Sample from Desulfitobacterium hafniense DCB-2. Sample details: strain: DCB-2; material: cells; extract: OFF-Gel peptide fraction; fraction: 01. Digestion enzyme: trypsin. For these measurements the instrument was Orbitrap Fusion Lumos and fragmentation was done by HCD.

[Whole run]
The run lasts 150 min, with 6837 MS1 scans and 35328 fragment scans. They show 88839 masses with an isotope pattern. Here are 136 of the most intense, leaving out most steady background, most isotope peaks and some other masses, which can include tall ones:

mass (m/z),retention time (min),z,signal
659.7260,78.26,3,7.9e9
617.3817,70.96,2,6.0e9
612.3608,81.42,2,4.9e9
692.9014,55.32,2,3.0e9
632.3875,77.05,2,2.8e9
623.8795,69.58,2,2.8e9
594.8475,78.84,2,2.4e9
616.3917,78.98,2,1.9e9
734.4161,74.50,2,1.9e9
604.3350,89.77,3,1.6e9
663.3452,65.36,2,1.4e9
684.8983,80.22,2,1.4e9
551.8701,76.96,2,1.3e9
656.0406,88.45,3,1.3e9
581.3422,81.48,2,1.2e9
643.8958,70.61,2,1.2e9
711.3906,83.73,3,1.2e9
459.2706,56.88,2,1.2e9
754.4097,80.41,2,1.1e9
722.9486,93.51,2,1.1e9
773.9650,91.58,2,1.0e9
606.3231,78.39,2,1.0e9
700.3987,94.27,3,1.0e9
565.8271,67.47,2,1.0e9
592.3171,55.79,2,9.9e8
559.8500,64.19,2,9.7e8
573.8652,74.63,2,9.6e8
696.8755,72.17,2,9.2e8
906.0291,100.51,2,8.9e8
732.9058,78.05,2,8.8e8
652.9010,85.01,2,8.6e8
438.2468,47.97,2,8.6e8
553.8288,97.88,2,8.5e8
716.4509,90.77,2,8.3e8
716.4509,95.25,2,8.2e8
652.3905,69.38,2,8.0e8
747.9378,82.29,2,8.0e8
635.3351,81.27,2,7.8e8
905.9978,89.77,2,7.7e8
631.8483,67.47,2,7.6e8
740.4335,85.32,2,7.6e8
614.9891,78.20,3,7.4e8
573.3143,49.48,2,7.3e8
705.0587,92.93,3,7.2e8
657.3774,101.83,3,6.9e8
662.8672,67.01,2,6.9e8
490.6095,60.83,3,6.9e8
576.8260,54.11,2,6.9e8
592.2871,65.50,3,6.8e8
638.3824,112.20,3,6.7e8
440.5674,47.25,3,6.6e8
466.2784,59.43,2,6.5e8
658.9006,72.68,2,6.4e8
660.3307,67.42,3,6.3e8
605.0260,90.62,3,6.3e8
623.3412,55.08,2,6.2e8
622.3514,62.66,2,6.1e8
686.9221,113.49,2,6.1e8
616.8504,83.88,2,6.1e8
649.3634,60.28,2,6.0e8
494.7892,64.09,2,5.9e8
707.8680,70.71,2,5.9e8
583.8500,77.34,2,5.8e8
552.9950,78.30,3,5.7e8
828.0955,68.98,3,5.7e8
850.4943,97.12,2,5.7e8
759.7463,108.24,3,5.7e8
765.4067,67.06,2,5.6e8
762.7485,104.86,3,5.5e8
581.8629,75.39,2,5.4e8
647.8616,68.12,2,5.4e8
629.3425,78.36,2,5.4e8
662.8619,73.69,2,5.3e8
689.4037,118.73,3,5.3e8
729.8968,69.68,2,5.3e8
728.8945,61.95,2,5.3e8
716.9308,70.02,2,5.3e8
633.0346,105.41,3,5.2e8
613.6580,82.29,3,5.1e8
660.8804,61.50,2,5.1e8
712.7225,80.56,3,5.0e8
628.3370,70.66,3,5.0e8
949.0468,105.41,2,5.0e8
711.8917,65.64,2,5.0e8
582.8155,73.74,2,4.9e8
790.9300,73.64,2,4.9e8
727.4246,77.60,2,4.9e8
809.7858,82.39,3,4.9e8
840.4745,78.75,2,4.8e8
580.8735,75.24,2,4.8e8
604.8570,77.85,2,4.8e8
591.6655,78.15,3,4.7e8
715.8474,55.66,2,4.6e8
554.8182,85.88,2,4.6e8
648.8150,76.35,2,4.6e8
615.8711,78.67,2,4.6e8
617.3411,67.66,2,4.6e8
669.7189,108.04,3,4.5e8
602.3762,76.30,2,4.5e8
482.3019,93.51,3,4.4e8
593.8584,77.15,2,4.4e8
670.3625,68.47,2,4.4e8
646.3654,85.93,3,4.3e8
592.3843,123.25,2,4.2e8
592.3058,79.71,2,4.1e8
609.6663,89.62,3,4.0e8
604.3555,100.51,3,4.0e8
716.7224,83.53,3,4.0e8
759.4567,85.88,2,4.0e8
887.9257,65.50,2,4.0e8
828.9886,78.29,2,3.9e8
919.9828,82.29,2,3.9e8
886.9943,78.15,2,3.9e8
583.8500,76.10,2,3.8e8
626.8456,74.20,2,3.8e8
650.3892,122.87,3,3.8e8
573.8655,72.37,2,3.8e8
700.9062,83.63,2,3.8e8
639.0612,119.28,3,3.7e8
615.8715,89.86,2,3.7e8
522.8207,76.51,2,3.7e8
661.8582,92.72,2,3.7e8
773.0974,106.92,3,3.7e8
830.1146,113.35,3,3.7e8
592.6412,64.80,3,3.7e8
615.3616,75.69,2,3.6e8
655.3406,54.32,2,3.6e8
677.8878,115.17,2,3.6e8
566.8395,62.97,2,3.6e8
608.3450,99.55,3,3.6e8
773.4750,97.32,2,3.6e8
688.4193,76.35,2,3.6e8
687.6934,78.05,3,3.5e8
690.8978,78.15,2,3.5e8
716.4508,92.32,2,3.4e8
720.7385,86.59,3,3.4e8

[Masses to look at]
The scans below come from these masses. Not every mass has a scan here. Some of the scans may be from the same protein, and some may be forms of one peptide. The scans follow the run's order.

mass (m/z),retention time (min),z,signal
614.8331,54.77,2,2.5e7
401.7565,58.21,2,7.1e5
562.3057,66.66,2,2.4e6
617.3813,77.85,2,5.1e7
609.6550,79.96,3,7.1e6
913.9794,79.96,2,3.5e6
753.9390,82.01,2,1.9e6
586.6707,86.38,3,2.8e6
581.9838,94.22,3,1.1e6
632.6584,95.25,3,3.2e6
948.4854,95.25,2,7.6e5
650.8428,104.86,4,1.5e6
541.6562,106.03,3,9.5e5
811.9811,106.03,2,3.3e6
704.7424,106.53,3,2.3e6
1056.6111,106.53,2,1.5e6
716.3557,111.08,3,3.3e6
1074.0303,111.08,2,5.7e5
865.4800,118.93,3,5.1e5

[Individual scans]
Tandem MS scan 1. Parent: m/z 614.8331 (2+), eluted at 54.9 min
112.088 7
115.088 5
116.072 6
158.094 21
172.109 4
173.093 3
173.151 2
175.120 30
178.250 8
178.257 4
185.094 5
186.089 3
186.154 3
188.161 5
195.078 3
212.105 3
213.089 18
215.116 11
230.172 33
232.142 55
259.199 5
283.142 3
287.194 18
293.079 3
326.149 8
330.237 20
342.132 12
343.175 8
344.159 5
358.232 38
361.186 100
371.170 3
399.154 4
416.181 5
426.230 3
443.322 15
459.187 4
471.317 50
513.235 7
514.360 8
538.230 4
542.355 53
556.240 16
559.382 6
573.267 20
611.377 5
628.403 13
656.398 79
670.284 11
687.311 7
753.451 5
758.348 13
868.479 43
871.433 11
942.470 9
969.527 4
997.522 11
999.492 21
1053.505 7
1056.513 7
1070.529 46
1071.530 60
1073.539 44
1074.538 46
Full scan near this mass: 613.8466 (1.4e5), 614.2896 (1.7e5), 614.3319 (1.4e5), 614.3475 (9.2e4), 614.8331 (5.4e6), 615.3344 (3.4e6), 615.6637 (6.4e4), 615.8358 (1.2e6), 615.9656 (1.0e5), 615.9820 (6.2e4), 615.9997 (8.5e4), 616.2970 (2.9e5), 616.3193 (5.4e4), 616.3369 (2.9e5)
Assigned peaks: {"y3": 361.186, "b5": 656.398, "y2": 232.142, "b4": 542.355, "b3": 471.317, "b7": 868.479, "b2": 358.232, "whole tag": 230.172, "y1": 175.120, "y1-NH3": 158.094, "y5": 573.267, "a2": 330.237, "b1": 287.194, "internal PD": 213.089, "y5-NH3": 556.240, "a3": 443.322, "y7": 758.348, "a5": 628.403, "internal PDE": 342.132, "y8": 871.433, "b8": 997.522, "y6-NH3": 670.284, "y2-NH3": 215.116, "y9": 942.470, "a4": 514.360, "y3-H2O": 343.175, "y6": 687.311, "imm(R-NH3)": 112.088, "internal PD-CO": 185.094, "y6^2": 344.159, "a1": 259.199, "b6": 753.451, "y4-NH3": 459.187, "internal PDEG": 399.154, "a8": 969.527, "internal NP": 212.105, "internal ANP": 283.142, "internal AN": 186.089}
Candidates: {"(+229.16)-GALANPDEGR": "secure"}
From: Glucose-6-phosphate isomerase (pgi, B8G1G1)

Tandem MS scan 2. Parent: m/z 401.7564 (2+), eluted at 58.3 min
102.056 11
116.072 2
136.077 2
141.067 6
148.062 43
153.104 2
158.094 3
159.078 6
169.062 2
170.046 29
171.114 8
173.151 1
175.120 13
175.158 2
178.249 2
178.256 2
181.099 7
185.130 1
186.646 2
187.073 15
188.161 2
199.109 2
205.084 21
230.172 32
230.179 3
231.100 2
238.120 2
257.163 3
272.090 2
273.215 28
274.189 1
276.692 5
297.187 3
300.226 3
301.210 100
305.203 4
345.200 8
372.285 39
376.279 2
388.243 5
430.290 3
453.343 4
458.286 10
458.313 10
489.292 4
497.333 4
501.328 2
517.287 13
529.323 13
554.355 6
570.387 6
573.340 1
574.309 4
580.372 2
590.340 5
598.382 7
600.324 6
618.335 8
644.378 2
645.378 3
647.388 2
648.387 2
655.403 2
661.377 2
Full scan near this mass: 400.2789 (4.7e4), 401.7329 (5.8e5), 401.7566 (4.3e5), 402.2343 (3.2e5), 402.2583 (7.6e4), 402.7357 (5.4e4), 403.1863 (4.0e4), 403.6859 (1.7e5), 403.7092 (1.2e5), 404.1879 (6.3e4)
Assigned peaks: -
Candidates: no peptide assigned

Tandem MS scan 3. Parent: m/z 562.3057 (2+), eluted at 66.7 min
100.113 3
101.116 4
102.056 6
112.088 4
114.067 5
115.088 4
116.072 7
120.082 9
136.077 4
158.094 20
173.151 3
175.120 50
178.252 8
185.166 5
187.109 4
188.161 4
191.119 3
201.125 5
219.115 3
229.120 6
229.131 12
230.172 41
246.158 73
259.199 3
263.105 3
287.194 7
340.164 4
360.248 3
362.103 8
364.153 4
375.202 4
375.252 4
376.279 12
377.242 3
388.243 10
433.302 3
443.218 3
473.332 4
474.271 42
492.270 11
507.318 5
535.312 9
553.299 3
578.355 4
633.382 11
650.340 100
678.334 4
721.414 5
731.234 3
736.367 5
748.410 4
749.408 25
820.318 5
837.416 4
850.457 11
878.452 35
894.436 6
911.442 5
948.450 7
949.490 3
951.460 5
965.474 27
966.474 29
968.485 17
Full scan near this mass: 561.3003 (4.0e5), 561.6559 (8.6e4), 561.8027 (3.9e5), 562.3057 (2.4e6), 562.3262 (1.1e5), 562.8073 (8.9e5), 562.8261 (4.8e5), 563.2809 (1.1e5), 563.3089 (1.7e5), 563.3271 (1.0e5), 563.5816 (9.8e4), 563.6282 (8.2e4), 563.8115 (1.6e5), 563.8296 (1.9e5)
Assigned peaks: {"b4": 650.340, "y2": 246.158, "y1": 175.120, "y4": 474.271, "whole tag": 230.172, "b6": 878.452, "b5": 749.408, "y1-NH3": 158.094, "y2-NH3": 229.131, "a6": 850.457, "b2": 388.243, "imm(F)": 120.082, "b3": 535.312, "b1": 287.194, "internal VE": 229.120, "imm(E)": 102.056, "internal VE-CO": 201.125, "a5": 721.414, "y6": 736.367, "a3": 507.318, "internal TFD": 364.153, "imm(R-NH3)": 112.088, "y7": 837.416, "y3": 375.202, "internal FD": 263.105, "a2": 360.248, "b7": 949.490, "a1": 259.199, "precursor-H2O^2": 553.299}
Candidates: {"(+229.16)-GTFDVEAR": "secure"}
From: Malate dehydrogenase (Oxaloacetate-decarboxylating) (NADP(+)) (Dhaf_0902, B8FY78)

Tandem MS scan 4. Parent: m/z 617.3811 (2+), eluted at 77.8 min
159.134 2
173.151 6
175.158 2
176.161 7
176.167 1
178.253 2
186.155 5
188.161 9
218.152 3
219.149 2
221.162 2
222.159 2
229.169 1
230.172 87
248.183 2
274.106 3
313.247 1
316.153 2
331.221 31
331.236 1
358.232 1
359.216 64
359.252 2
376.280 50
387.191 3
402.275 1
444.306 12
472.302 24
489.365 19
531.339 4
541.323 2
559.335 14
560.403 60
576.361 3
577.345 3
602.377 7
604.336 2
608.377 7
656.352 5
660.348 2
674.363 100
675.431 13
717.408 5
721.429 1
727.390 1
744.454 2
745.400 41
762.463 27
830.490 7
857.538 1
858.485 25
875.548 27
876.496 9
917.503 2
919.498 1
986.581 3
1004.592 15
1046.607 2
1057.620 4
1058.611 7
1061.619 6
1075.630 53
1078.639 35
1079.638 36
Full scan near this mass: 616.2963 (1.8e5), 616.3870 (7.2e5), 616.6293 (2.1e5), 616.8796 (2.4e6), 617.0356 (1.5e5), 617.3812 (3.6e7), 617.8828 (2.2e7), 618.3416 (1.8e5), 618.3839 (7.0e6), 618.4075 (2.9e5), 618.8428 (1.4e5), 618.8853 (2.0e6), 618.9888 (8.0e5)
Assigned peaks: {"b4": 674.363, "whole tag": 230.172, "b1": 359.216, "y3": 560.403, "y1": 376.280, "b5": 745.400, "a1": 331.221, "y5": 762.463, "y6": 875.548, "b6": 858.485, "b2": 472.302, "y2": 489.365, "b3": 559.335, "y4": 675.431, "a2": 444.306, "precursor-H2O^2": 608.377, "a6": 830.490, "a5": 717.408, "b4-H2O": 656.352, "a3": 531.339, "internal LSDA": 387.191, "internal SDA": 274.106, "internal LSD": 316.153, "b3-H2O": 541.323, "y5-H2O": 744.454, "y1-NH3": 359.252, "y6-H2O": 857.538, "b5-H2O": 727.390}
Candidates: {"(+229.16)-ELSDALK(+229.16)": "secure"}
From: ATPase associated with various cellular activities AAA_5 (Dhaf_4082, B8FT75)

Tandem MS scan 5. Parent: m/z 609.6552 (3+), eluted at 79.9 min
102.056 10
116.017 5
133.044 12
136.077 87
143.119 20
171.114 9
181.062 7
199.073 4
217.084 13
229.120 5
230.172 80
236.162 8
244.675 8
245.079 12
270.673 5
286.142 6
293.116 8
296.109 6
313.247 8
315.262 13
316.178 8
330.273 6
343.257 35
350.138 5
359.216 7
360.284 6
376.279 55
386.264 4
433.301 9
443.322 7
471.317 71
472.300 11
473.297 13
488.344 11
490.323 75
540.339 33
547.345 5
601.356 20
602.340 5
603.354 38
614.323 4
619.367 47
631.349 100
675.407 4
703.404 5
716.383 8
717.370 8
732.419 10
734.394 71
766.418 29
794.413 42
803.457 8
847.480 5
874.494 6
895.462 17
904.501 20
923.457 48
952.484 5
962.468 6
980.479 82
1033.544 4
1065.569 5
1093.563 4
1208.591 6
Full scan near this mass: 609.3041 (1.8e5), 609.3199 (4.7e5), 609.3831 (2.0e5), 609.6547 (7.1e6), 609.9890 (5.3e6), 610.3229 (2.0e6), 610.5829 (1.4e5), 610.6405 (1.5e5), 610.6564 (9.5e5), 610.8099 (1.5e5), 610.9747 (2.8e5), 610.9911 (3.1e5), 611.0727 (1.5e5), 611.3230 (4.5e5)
Assigned peaks: {"b3": 631.349, "imm(Y)": 136.077, "b6": 980.479, "whole tag": 230.172, "y2": 490.323, "b2": 471.317, "y4": 734.394, "y1": 376.279, "b5": 923.457, "y3": 619.367, "b4": 794.413, "a3": 603.354, "b1": 343.257, "a4": 766.418, "y6": 904.501, "internal GL-CO": 143.119, "y3-H2O": 601.356, "a5": 895.462, "y2-NH3": 473.297, "internal DE-CO": 217.084, "a1": 315.262, "internal DE": 245.079, "imm(C(cam))": 133.044, "imm(E)": 102.056, "internal GL": 171.114, "internal YE": 293.116, "y4-NH3": 717.370, "y4-H2O": 716.383, "a2": 443.322, "b8": 1208.591, "internal GLD": 286.142, "b6-H2O": 962.468, "a7": 1065.569, "y5": 847.480, "internal LD": 229.120, "internal YEG": 350.138, "y3-NH3": 602.340, "a6": 952.484, "b3-NH3": 614.323, "b7": 1093.563, "y7": 1033.544}
Candidates: {"(+229.16)-LQC(+57.02)YEGLDENK(+229.16)": "secure"}
From: ATPase associated with various cellular activities AAA_5 (Dhaf_4082, B8FT75)

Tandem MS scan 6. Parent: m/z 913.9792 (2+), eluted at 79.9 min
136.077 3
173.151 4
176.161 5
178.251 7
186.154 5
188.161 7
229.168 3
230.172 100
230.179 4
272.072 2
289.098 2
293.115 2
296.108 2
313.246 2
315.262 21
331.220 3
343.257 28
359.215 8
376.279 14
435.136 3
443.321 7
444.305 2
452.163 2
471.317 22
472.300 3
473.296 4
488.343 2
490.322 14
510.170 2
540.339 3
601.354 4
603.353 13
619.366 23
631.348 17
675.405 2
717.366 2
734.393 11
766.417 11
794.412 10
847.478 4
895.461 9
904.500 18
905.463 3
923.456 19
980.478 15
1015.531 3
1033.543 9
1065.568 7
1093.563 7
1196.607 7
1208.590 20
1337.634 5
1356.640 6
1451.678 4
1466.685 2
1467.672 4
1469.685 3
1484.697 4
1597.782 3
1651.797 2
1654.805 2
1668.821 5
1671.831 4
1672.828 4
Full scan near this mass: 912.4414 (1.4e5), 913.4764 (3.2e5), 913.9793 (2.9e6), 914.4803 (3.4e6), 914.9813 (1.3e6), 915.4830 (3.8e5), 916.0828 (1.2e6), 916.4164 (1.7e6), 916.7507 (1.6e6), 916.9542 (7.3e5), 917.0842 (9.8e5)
Same neutral mass as scan 5, at another charge and at about the same time. Recurring here: that scan's b8, y1, y2, y3, y4, y5, y6 and y7.
Assigned peaks: {"whole tag": 230.172, "b1": 343.257, "y3": 619.366, "b2": 471.317, "a1": 315.262, "b8": 1208.590, "b5": 923.456, "y6": 904.500, "b3": 631.348, "b6": 980.478, "y1": 376.279, "y2": 490.322, "a3": 603.353, "y4": 734.393, "a4": 766.417, "b4": 794.412, "y7": 1033.543, "a5": 895.461, "a2": 443.321, "y8": 1196.607, "b7": 1093.563, "a7": 1065.568, "y9": 1356.640, "b9": 1337.634, "y10": 1484.697, "b10": 1451.678, "y2-NH3": 473.296, "y5": 847.478, "y10-NH3": 1467.672, "y3-H2O": 601.354, "imm(Y)": 136.077, "y7-H2O": 1015.531, "precursor-NH3^2": 905.463, "y10-H2O": 1466.685, "internal QC(+57.02)": 289.098, "internal QC(+57.02)Y": 452.163, "internal YE": 293.115, "internal C(+57.02)YEG": 510.170, "y4-NH3": 717.366}
Candidates: {"(+229.16)-LQC(+57.02)YEGLDENK(+229.16)": "secure"}
From: ATPase associated with various cellular activities AAA_5 (Dhaf_4082, B8FT75)

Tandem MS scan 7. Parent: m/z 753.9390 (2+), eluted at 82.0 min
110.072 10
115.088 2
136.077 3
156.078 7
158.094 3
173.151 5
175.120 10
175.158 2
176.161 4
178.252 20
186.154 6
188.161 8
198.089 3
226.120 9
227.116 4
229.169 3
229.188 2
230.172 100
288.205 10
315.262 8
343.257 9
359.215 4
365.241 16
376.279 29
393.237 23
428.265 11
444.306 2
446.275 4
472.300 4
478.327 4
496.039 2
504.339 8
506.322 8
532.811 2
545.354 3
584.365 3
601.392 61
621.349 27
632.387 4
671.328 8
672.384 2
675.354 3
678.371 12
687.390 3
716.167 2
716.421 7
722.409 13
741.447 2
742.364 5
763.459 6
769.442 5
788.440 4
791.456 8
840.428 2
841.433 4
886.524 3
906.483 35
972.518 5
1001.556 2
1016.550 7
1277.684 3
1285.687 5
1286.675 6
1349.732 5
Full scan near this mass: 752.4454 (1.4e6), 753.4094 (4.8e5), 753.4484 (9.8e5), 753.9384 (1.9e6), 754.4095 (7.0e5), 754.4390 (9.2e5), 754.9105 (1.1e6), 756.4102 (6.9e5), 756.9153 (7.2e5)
Assigned peaks: {"whole tag": 230.172, "y3": 601.392, "b6": 906.483, "y1": 376.279, "b3": 621.349, "b1": 393.237, "a1": 365.241, "b4": 678.371, "internal PQ": 226.120, "b5": 791.456, "y2": 504.339, "b2": 506.322, "y4": 716.421, "a5": 763.459, "a2": 478.327, "imm(Y)": 136.077, "y3-NH3": 584.365, "y6": 886.524, "y7": 1001.556}
Candidates: {"(+229.16)-YIDGIDPQK(+229.16)": "secure"}
From: Prokaryotic membrane lipoprotein lipid attachment site profile (Dhaf_3206, B8G1H3)

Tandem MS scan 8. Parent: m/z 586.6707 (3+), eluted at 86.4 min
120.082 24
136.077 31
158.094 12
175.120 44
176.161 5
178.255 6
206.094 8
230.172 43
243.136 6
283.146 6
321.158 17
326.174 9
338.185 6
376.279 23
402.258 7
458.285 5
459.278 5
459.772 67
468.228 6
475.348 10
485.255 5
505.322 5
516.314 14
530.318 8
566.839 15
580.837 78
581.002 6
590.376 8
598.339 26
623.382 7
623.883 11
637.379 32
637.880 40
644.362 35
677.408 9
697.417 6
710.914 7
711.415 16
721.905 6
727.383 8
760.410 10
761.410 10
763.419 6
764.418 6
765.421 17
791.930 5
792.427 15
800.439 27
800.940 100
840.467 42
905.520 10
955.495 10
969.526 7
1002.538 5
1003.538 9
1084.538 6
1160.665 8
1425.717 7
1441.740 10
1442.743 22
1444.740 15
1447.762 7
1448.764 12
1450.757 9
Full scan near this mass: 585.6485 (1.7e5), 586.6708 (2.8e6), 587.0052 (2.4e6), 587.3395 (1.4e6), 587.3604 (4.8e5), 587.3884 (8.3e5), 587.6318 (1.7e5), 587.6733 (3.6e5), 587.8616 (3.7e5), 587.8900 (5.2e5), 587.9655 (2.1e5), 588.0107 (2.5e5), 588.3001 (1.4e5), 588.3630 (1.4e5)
Assigned peaks: {"b6^2": 580.837, "b4^2": 459.772, "y1": 175.120, "whole tag": 230.172, "y6": 840.467, "b7^2 isotope": 637.880, "b7^2": 637.379, "imm(Y)": 136.077, "y4": 598.339, "imm(F)": 120.082, "y2-NH3": 321.158, "b5^2": 516.314, "y1-NH3": 158.094, "y7": 955.495, "y5": 727.383, "b6": 1160.665, "b3^2": 402.258, "b8^2": 710.914, "y2": 338.185, "y3-NH3": 468.228, "y8": 1084.538, "internal LE": 243.136, "y3": 485.255}
Candidates: {"(+229.16)-SK(+229.16)EDLELFYR": "secure"}
From: ATPase associated with various cellular activities AAA_5 (Dhaf_4082, B8FT75)

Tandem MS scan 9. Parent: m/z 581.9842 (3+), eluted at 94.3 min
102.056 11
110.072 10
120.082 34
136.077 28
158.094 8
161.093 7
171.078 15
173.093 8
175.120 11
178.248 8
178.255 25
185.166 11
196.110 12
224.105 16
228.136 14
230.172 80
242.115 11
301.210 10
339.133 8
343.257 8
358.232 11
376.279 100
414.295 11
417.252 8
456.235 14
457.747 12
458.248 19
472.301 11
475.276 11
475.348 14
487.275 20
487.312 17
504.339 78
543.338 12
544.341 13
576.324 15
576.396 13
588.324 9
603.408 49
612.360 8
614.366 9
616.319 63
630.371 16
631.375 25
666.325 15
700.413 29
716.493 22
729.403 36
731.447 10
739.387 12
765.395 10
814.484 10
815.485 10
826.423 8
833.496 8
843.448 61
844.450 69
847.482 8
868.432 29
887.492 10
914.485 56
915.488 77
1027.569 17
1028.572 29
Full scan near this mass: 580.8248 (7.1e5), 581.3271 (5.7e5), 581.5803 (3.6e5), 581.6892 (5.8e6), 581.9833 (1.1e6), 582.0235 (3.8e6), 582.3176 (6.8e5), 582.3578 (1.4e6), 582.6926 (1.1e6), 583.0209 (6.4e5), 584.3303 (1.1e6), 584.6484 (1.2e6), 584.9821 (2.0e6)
Assigned peaks: {"whole tag": 230.172, "imm(F)": 120.082, "b4": 700.413, "y4": 456.235, "y1": 175.120, "b2": 472.301, "imm(E)": 102.056, "imm(H)": 110.072, "y7": 826.423, "y1-NH3": 158.094, "b5": 847.482}
Candidates: {"(+229.16)-EILDFAEQIHSGR": "probable"}
From: Glucose-6-phosphate isomerase (pgi, B8G1G1)

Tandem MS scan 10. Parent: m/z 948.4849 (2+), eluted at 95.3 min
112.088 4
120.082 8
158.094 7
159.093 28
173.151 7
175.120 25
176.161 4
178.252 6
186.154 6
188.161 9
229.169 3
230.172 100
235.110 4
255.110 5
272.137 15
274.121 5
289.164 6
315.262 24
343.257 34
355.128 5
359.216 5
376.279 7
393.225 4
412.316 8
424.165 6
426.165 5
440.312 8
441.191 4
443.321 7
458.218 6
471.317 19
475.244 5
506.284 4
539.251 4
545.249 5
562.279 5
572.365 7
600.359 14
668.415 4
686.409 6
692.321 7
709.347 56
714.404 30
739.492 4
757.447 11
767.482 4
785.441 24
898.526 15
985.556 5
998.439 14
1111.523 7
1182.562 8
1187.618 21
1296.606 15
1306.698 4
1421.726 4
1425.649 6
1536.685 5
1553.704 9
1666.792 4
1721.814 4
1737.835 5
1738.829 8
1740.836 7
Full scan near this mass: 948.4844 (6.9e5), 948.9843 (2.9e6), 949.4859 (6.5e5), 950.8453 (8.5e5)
Assigned peaks: {"whole tag": 230.172, "y5": 709.347, "b1": 343.257, "b4": 714.404, "imm(W)": 159.093, "y1": 175.120, "b5": 785.441, "a1": 315.262, "b9": 1187.618, "b2": 471.317, "b6": 898.526, "y2-NH3": 272.137, "y11": 1296.606, "b3": 600.359, "y8": 998.439, "a5": 757.447, "y13": 1553.704, "imm(F)": 120.082, "y10": 1182.562, "a3": 572.365, "a2": 443.321, "y1-NH3": 158.094, "y9": 1111.523, "y5-NH3": 692.321, "y12": 1425.649, "a4": 686.409, "y3-NH3": 458.218, "y2": 289.164, "internal SW": 274.121, "y13-NH3": 1536.685, "y3": 475.244, "b7": 985.556, "y4": 562.279, "y4-NH3": 545.249, "imm(R-NH3)": 112.088, "internal FS": 235.110, "b11": 1421.726}
Candidates: {"(+229.16)-LQENALSSDFSWNR": "secure"}
From: Glycogen synthase (glgA, B8G1G3)

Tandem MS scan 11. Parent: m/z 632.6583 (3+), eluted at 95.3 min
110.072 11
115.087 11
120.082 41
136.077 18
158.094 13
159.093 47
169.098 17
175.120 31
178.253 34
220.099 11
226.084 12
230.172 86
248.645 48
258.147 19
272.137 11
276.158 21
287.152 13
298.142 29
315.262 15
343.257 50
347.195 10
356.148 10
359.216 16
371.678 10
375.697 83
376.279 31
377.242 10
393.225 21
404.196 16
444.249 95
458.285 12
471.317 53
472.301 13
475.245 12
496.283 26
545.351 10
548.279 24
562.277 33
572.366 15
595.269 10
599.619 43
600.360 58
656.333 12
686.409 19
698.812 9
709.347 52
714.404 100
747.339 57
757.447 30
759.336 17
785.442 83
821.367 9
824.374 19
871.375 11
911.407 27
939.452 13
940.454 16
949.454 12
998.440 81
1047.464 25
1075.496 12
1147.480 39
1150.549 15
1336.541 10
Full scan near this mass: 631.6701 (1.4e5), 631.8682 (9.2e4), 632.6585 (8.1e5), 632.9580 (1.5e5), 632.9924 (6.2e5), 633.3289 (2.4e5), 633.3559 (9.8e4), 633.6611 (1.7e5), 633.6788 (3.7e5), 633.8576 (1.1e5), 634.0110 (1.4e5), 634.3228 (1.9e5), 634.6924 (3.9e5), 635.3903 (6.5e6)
Same neutral mass as scan 10, in a different charge state and at about the same time. Shared peaks include scan 10's b3, b4, b5, y1, y3, y4, y5 and y8.
Assigned peaks: {"b4": 714.404, "whole tag": 230.172, "b5": 785.442, "y8": 998.440, "b3": 600.360, "b2": 471.317, "y5": 709.347, "b1": 343.257, "imm(W)": 159.093, "imm(F)": 120.082, "y4": 562.277, "y1": 175.120, "a5": 757.447, "y7": 911.407, "y6": 824.374, "a4": 686.409, "a1": 315.262, "a3": 572.366, "y1-NH3": 158.094, "y3": 475.245, "y2-NH3": 272.137}
Candidates: {"(+229.16)-LQENALSSDFSWNR": "secure"}
From: Glycogen synthase (glgA, B8G1G3)

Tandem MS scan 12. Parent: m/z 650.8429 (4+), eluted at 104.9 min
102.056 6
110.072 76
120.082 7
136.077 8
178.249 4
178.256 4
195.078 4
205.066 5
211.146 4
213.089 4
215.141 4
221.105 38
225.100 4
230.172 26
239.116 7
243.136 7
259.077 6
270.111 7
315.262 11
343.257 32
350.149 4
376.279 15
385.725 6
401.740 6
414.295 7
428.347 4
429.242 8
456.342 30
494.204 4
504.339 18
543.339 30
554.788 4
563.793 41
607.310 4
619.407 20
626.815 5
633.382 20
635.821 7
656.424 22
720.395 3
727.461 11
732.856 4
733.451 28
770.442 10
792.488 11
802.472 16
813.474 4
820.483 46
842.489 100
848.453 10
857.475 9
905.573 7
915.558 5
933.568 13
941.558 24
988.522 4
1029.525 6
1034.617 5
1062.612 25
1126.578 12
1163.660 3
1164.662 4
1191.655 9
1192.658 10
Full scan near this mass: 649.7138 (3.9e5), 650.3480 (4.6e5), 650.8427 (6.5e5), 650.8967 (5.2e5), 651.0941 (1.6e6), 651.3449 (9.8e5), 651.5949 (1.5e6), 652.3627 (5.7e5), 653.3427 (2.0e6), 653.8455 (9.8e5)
Assigned peaks: {"b6": 842.489, "imm(H)": 110.072, "y8^2": 563.793, "b1": 343.257, "b3": 543.339, "whole tag": 230.172, "b7": 941.558, "b4": 656.424, "y3": 633.382, "y2": 504.339, "y1": 376.279, "y8": 1126.578, "a1": 315.262, "b5": 727.461, "y4": 770.442, "y5": 857.475, "y5^2": 429.242, "internal PGD": 270.111, "y10^2": 635.821, "b2": 414.295, "internal EL": 243.136, "imm(E)": 102.056, "y4^2": 385.725, "y7": 1029.525, "y10-H2O^2": 626.815, "internal M(+15.99)G": 205.066, "internal PGDSH": 494.204, "y9^2": 607.310, "y8-H2O^2": 554.788, "internal SH": 225.100, "internal EL-CO": 215.141}
Candidates: {"(+229.16)-LAELADVLEM(+15.99)GSPGDSHEQK(+229.16)": "secure"}
From: Iron-containing alcohol dehydrogenase (Dhaf_2180, B8FSK3)

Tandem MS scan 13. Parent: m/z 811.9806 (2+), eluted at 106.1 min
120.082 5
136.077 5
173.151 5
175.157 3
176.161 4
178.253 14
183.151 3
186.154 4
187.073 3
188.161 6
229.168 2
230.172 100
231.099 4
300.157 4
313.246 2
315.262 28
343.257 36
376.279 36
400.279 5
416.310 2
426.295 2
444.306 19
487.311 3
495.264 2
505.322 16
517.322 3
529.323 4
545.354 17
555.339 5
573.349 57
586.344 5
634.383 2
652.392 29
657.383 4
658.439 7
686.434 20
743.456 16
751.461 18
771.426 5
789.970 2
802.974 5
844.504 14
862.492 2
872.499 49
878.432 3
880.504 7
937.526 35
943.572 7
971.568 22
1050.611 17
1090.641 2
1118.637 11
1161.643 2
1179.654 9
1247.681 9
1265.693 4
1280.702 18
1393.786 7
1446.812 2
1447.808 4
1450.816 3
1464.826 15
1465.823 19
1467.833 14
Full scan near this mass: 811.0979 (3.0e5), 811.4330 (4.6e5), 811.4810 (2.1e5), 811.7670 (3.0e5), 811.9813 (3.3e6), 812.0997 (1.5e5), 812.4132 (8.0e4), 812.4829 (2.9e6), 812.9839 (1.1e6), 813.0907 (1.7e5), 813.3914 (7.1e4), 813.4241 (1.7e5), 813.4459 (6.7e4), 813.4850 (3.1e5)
Assigned peaks: {"whole tag": 230.172, "b3": 573.349, "b6": 872.499, "y1": 376.279, "b1": 343.257, "y6": 937.526, "y3": 652.392, "a1": 315.262, "b7": 971.568, "b4": 686.434, "b2": 444.306, "y4": 751.461, "y9": 1280.702, "a3": 545.354, "y7": 1050.611, "y2": 505.322, "b5": 743.456, "a6": 844.504, "b8": 1118.637, "y8": 1179.654, "b9": 1247.681, "a7": 943.572, "a4": 658.439, "y5": 880.504, "precursor-H2O^2": 802.974, "imm(F)": 120.082, "b3-H2O": 555.339, "internal TE": 231.099, "internal EIG": 300.157, "y2-H2O": 487.311, "internal GE": 187.073, "y8-H2O": 1161.643, "y3-H2O": 634.383, "b2-H2O": 426.295, "a2": 416.310, "a8": 1090.641, "y5-H2O": 862.492}
Candidates: {"(+229.16)-LTEIGEVFEK(+229.16)": "secure"}
From: MgtC/SapB transporter (Dhaf_2643, B8FW57)

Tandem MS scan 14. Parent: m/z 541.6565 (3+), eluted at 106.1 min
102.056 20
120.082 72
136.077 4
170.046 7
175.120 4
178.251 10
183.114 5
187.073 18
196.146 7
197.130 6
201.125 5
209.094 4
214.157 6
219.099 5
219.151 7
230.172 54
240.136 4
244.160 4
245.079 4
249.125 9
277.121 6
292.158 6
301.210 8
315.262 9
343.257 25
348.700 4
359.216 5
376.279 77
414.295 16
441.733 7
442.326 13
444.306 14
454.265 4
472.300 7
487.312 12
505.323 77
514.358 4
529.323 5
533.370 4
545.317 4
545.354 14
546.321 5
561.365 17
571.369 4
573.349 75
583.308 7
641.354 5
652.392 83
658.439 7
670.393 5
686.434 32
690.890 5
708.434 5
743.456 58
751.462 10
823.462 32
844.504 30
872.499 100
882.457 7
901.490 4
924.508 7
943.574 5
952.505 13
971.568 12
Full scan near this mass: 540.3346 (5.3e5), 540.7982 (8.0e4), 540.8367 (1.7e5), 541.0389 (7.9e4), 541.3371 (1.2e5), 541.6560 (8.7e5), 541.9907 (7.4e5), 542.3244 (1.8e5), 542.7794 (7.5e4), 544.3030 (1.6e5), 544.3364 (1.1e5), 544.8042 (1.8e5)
The same neutral mass as scan 13, in a different charge state and at about the same time. The peaks in common include scan 13's b4, b5, b6, b7, y1, y2, y3 and y4.
Assigned peaks: {"b6": 872.499, "y3": 652.392, "y2": 505.323, "y1": 376.279, "b3": 573.349, "imm(F)": 120.082, "b5": 743.456, "whole tag": 230.172, "b4": 686.434, "a6": 844.504, "b1": 343.257, "imm(E)": 102.056, "internal GE": 187.073, "b2": 444.306, "a3": 545.354, "b7": 971.568, "y2-H2O": 487.312, "y4": 751.462, "internal FE-CO": 249.125, "a1": 315.262, "a4": 658.439, "internal FE": 277.121, "a7": 943.574, "y2-H2O^2": 244.160}
Candidates: {"(+229.16)-LTEIGEVFEK(+229.16)": "secure"}
From: MgtC/SapB transporter (Dhaf_2643, B8FW57)

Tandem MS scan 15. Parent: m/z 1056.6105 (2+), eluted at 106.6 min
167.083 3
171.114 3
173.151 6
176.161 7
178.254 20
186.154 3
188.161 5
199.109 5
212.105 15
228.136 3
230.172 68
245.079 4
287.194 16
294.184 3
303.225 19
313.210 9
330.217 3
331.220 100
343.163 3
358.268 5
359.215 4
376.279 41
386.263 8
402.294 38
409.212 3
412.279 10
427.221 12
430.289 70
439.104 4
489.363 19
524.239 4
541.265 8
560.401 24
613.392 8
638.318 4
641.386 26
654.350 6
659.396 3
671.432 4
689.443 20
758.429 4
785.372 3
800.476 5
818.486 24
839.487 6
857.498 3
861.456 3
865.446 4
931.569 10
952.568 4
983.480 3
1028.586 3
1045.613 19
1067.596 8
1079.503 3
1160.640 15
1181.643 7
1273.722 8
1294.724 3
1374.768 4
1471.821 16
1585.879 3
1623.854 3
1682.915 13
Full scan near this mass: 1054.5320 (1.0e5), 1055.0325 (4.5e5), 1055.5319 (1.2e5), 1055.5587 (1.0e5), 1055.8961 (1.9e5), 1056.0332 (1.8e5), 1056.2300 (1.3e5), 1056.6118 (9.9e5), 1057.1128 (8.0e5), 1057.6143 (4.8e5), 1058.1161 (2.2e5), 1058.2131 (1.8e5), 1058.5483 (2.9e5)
Assigned peaks: {"b1": 331.220, "b2": 430.289, "whole tag": 230.172, "y1": 376.279, "a2": 402.294, "b4": 641.386, "y3": 560.401, "y5": 818.486, "y4": 689.443, "a1": 303.225, "y2": 489.363, "y7": 1045.613, "y11": 1471.821, "y8": 1160.640, "internal PN": 212.105, "y13": 1682.915, "internal PTLD": 427.221, "b2-H2O": 412.279, "y6": 931.569, "b8": 1067.596, "y9": 1273.722, "a4": 613.392, "internal PTLDN": 541.265, "b9": 1181.643, "b6": 839.487, "internal PTLDNI": 654.350, "y5-H2O": 800.476, "y1-H2O": 358.268, "internal PT": 199.109, "internal PNPTLD": 638.318, "b7": 952.568, "y4-H2O": 671.432, "y10": 1374.768, "y7-NH3": 1028.586, "internal LDN": 343.163, "b10": 1294.724, "internal PT-CO": 171.114, "b13": 1623.854, "internal NI": 228.136, "y12": 1585.879}
Candidates: {"(+229.16)-TVPNPTLDNIEEALK(+229.16)": "secure"}
From: Iron-containing alcohol dehydrogenase (Dhaf_2180, B8FSK3)

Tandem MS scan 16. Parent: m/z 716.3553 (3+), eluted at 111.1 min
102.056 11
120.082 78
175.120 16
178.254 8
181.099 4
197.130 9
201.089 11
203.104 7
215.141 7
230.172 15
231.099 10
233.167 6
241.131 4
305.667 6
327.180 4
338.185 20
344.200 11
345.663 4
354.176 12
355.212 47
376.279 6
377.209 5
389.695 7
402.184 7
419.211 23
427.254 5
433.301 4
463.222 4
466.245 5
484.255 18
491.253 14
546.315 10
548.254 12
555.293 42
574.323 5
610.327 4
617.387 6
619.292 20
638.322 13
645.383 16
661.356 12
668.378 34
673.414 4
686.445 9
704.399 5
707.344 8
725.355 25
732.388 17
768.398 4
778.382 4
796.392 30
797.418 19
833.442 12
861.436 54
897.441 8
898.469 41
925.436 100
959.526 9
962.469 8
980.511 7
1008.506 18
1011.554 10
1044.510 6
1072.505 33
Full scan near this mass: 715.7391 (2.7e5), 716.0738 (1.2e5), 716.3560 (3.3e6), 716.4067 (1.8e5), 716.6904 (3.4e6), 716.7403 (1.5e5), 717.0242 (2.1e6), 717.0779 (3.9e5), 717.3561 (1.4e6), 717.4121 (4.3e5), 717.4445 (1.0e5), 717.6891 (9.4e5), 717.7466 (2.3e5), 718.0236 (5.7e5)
Assigned peaks: {"b6": 925.436, "imm(F)": 120.082, "b6-CH4SO": 861.436, "y3-CH4SO": 355.212, "y5-CH4SO": 555.293, "y8-CH4SO": 898.469, "y6-CH4SO": 668.378, "b7": 1072.505, "b5": 796.392, "b4": 725.355, "y3": 419.211, "y5": 619.292, "y7-CH4SO": 797.418, "b7-CH4SO": 1008.506, "y4-CH4SO": 484.255, "y1": 175.120, "whole tag": 230.172, "b2": 491.253, "b3": 638.322, "y4": 548.254, "b4-CH4SO": 661.356, "imm(E)": 102.056, "internal AE": 201.089, "y9-CH4SO": 1011.554, "internal TE": 231.099, "internal LT-H2O": 197.130, "y8": 962.469, "b4-H2O": 707.344, "a6": 897.441, "internal LT": 215.141, "internal TE-CO": 203.104, "y3-NH3": 402.184, "a7": 1044.510, "b1": 377.209, "b2-CH4SO": 427.254, "b3-CH4SO": 574.323, "b5-H2O": 778.382, "a5": 768.398, "a3": 610.327}
Candidates: {"(+229.16)-M(+15.99)NFSAEFLTELAEPM(+15.99)R": "secure"}
From: Glucose-6-phosphate isomerase (pgi, B8G1G1)

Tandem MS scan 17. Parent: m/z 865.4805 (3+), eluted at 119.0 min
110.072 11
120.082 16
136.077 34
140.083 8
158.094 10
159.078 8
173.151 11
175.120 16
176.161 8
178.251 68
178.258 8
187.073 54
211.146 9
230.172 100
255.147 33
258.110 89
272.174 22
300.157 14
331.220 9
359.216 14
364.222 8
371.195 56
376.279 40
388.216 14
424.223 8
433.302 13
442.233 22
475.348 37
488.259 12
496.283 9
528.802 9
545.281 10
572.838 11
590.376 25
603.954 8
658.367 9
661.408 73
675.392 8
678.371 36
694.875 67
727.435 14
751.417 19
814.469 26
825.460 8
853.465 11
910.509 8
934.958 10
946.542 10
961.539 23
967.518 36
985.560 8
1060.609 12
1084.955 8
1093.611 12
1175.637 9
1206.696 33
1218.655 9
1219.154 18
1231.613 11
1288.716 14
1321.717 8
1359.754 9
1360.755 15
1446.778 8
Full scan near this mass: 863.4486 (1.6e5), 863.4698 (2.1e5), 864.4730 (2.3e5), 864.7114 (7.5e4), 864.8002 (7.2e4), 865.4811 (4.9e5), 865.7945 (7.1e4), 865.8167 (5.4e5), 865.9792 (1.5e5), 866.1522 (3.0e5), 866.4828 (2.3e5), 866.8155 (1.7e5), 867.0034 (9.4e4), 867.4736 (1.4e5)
Assigned peaks: {"whole tag": 230.172, "y5": 661.408, "b8^2": 694.875, "b13^2": 967.518, "imm(Y)": 136.077, "y2-NH3": 255.147, "y10": 1206.696, "y2": 272.174, "b9^2": 751.417, "y1": 175.120, "imm(F)": 120.082, "internal EGL": 300.157, "b1": 359.216, "y9": 1093.611, "b2": 488.259, "b11^2": 853.465, "b6^2": 572.838, "b3": 545.281, "y8": 946.542, "y1-NH3": 158.094, "b4": 658.367, "a1": 331.220, "y11": 1321.717}
Candidates: {"(+229.16)-EEGLK(+229.16)EEDLFGLDYLLPR": "secure"}
From: ATPase associated with various cellular activities AAA_5 (Dhaf_4082, B8FT75)

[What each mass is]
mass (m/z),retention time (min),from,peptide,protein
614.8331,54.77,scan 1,(+229.16)-GALANPDEGR,pgi
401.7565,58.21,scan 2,unknown,-
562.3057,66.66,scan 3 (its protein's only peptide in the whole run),(+229.16)-GTFDVEAR,Malate dehydrogenase (Oxaloacetate-decarboxylating) (NADP(+)) (B8FY78) (rests on one peptide)
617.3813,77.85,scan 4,(+229.16)-ELSDALK(+229.16),ATPase associated with various cellular activities AAA_5 (B8FT75)
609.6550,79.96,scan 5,(+229.16)-LQC(+57.02)YEGLDENK(+229.16),ATPase associated with various cellular activities AAA_5 (B8FT75)
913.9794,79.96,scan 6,(+229.16)-LQC(+57.02)YEGLDENK(+229.16),ATPase associated with various cellular activities AAA_5 (B8FT75)
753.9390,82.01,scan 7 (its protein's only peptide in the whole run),(+229.16)-YIDGIDPQK(+229.16),Prokaryotic membrane lipoprotein lipid attachment site profile (B8G1H3) (rests on one peptide)
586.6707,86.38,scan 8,(+229.16)-SK(+229.16)EDLELFYR,ATPase associated with various cellular activities AAA_5 (B8FT75)
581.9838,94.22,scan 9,(+229.16)-EILDFAEQIHSGR,pgi
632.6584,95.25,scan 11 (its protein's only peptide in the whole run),(+229.16)-LQENALSSDFSWNR,glgA (rests on one peptide)
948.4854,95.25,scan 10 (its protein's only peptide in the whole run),(+229.16)-LQENALSSDFSWNR,glgA (rests on one peptide)
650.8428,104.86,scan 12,(+229.16)-LAELADVLEM(+15.99)GSPGDSHEQK(+229.16),Iron-containing alcohol dehydrogenase (B8FSK3)
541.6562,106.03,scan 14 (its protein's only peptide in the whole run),(+229.16)-LTEIGEVFEK(+229.16),MgtC/SapB transporter (B8FW57) (rests on one peptide)
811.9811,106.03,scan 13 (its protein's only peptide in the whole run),(+229.16)-LTEIGEVFEK(+229.16),MgtC/SapB transporter (B8FW57) (rests on one peptide)
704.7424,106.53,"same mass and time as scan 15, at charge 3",(+229.16)-TVPNPTLDNIEEALK(+229.16),Iron-containing alcohol dehydrogenase (B8FSK3)
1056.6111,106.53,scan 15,(+229.16)-TVPNPTLDNIEEALK(+229.16),Iron-containing alcohol dehydrogenase (B8FSK3)
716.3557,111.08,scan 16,(+229.16)-M(+15.99)NFSAEFLTELAEPM(+15.99)R,pgi
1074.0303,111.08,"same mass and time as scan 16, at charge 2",(+229.16)-M(+15.99)NFSAEFLTELAEPM(+15.99)R,pgi
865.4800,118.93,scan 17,(+229.16)-EEGLK(+229.16)EEDLFGLDYLLPR,ATPase associated with various cellular activities AAA_5 (B8FT75)

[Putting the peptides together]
- Scans 1, 9 and 16: 3 peptides of Glucose-6-phosphate isomerase (pgi, B8G1G1). These scans cover residues 29-44, 56-65 and 93-105 of its 533 residues.
- Scans 4, 5, 6, 8 and 17: 4 peptides of ATPase associated with various cellular activities AAA_5 (Dhaf_4082, B8FT75). These scans cover residues 69-79, 97-114, 178-184 and 271-280 of its 294 residues.
- Scans 12 and 15: 2 peptides of Iron-containing alcohol dehydrogenase (Dhaf_2180, B8FSK3). These scans cover residues 83-97 and 316-335 of its 405 residues.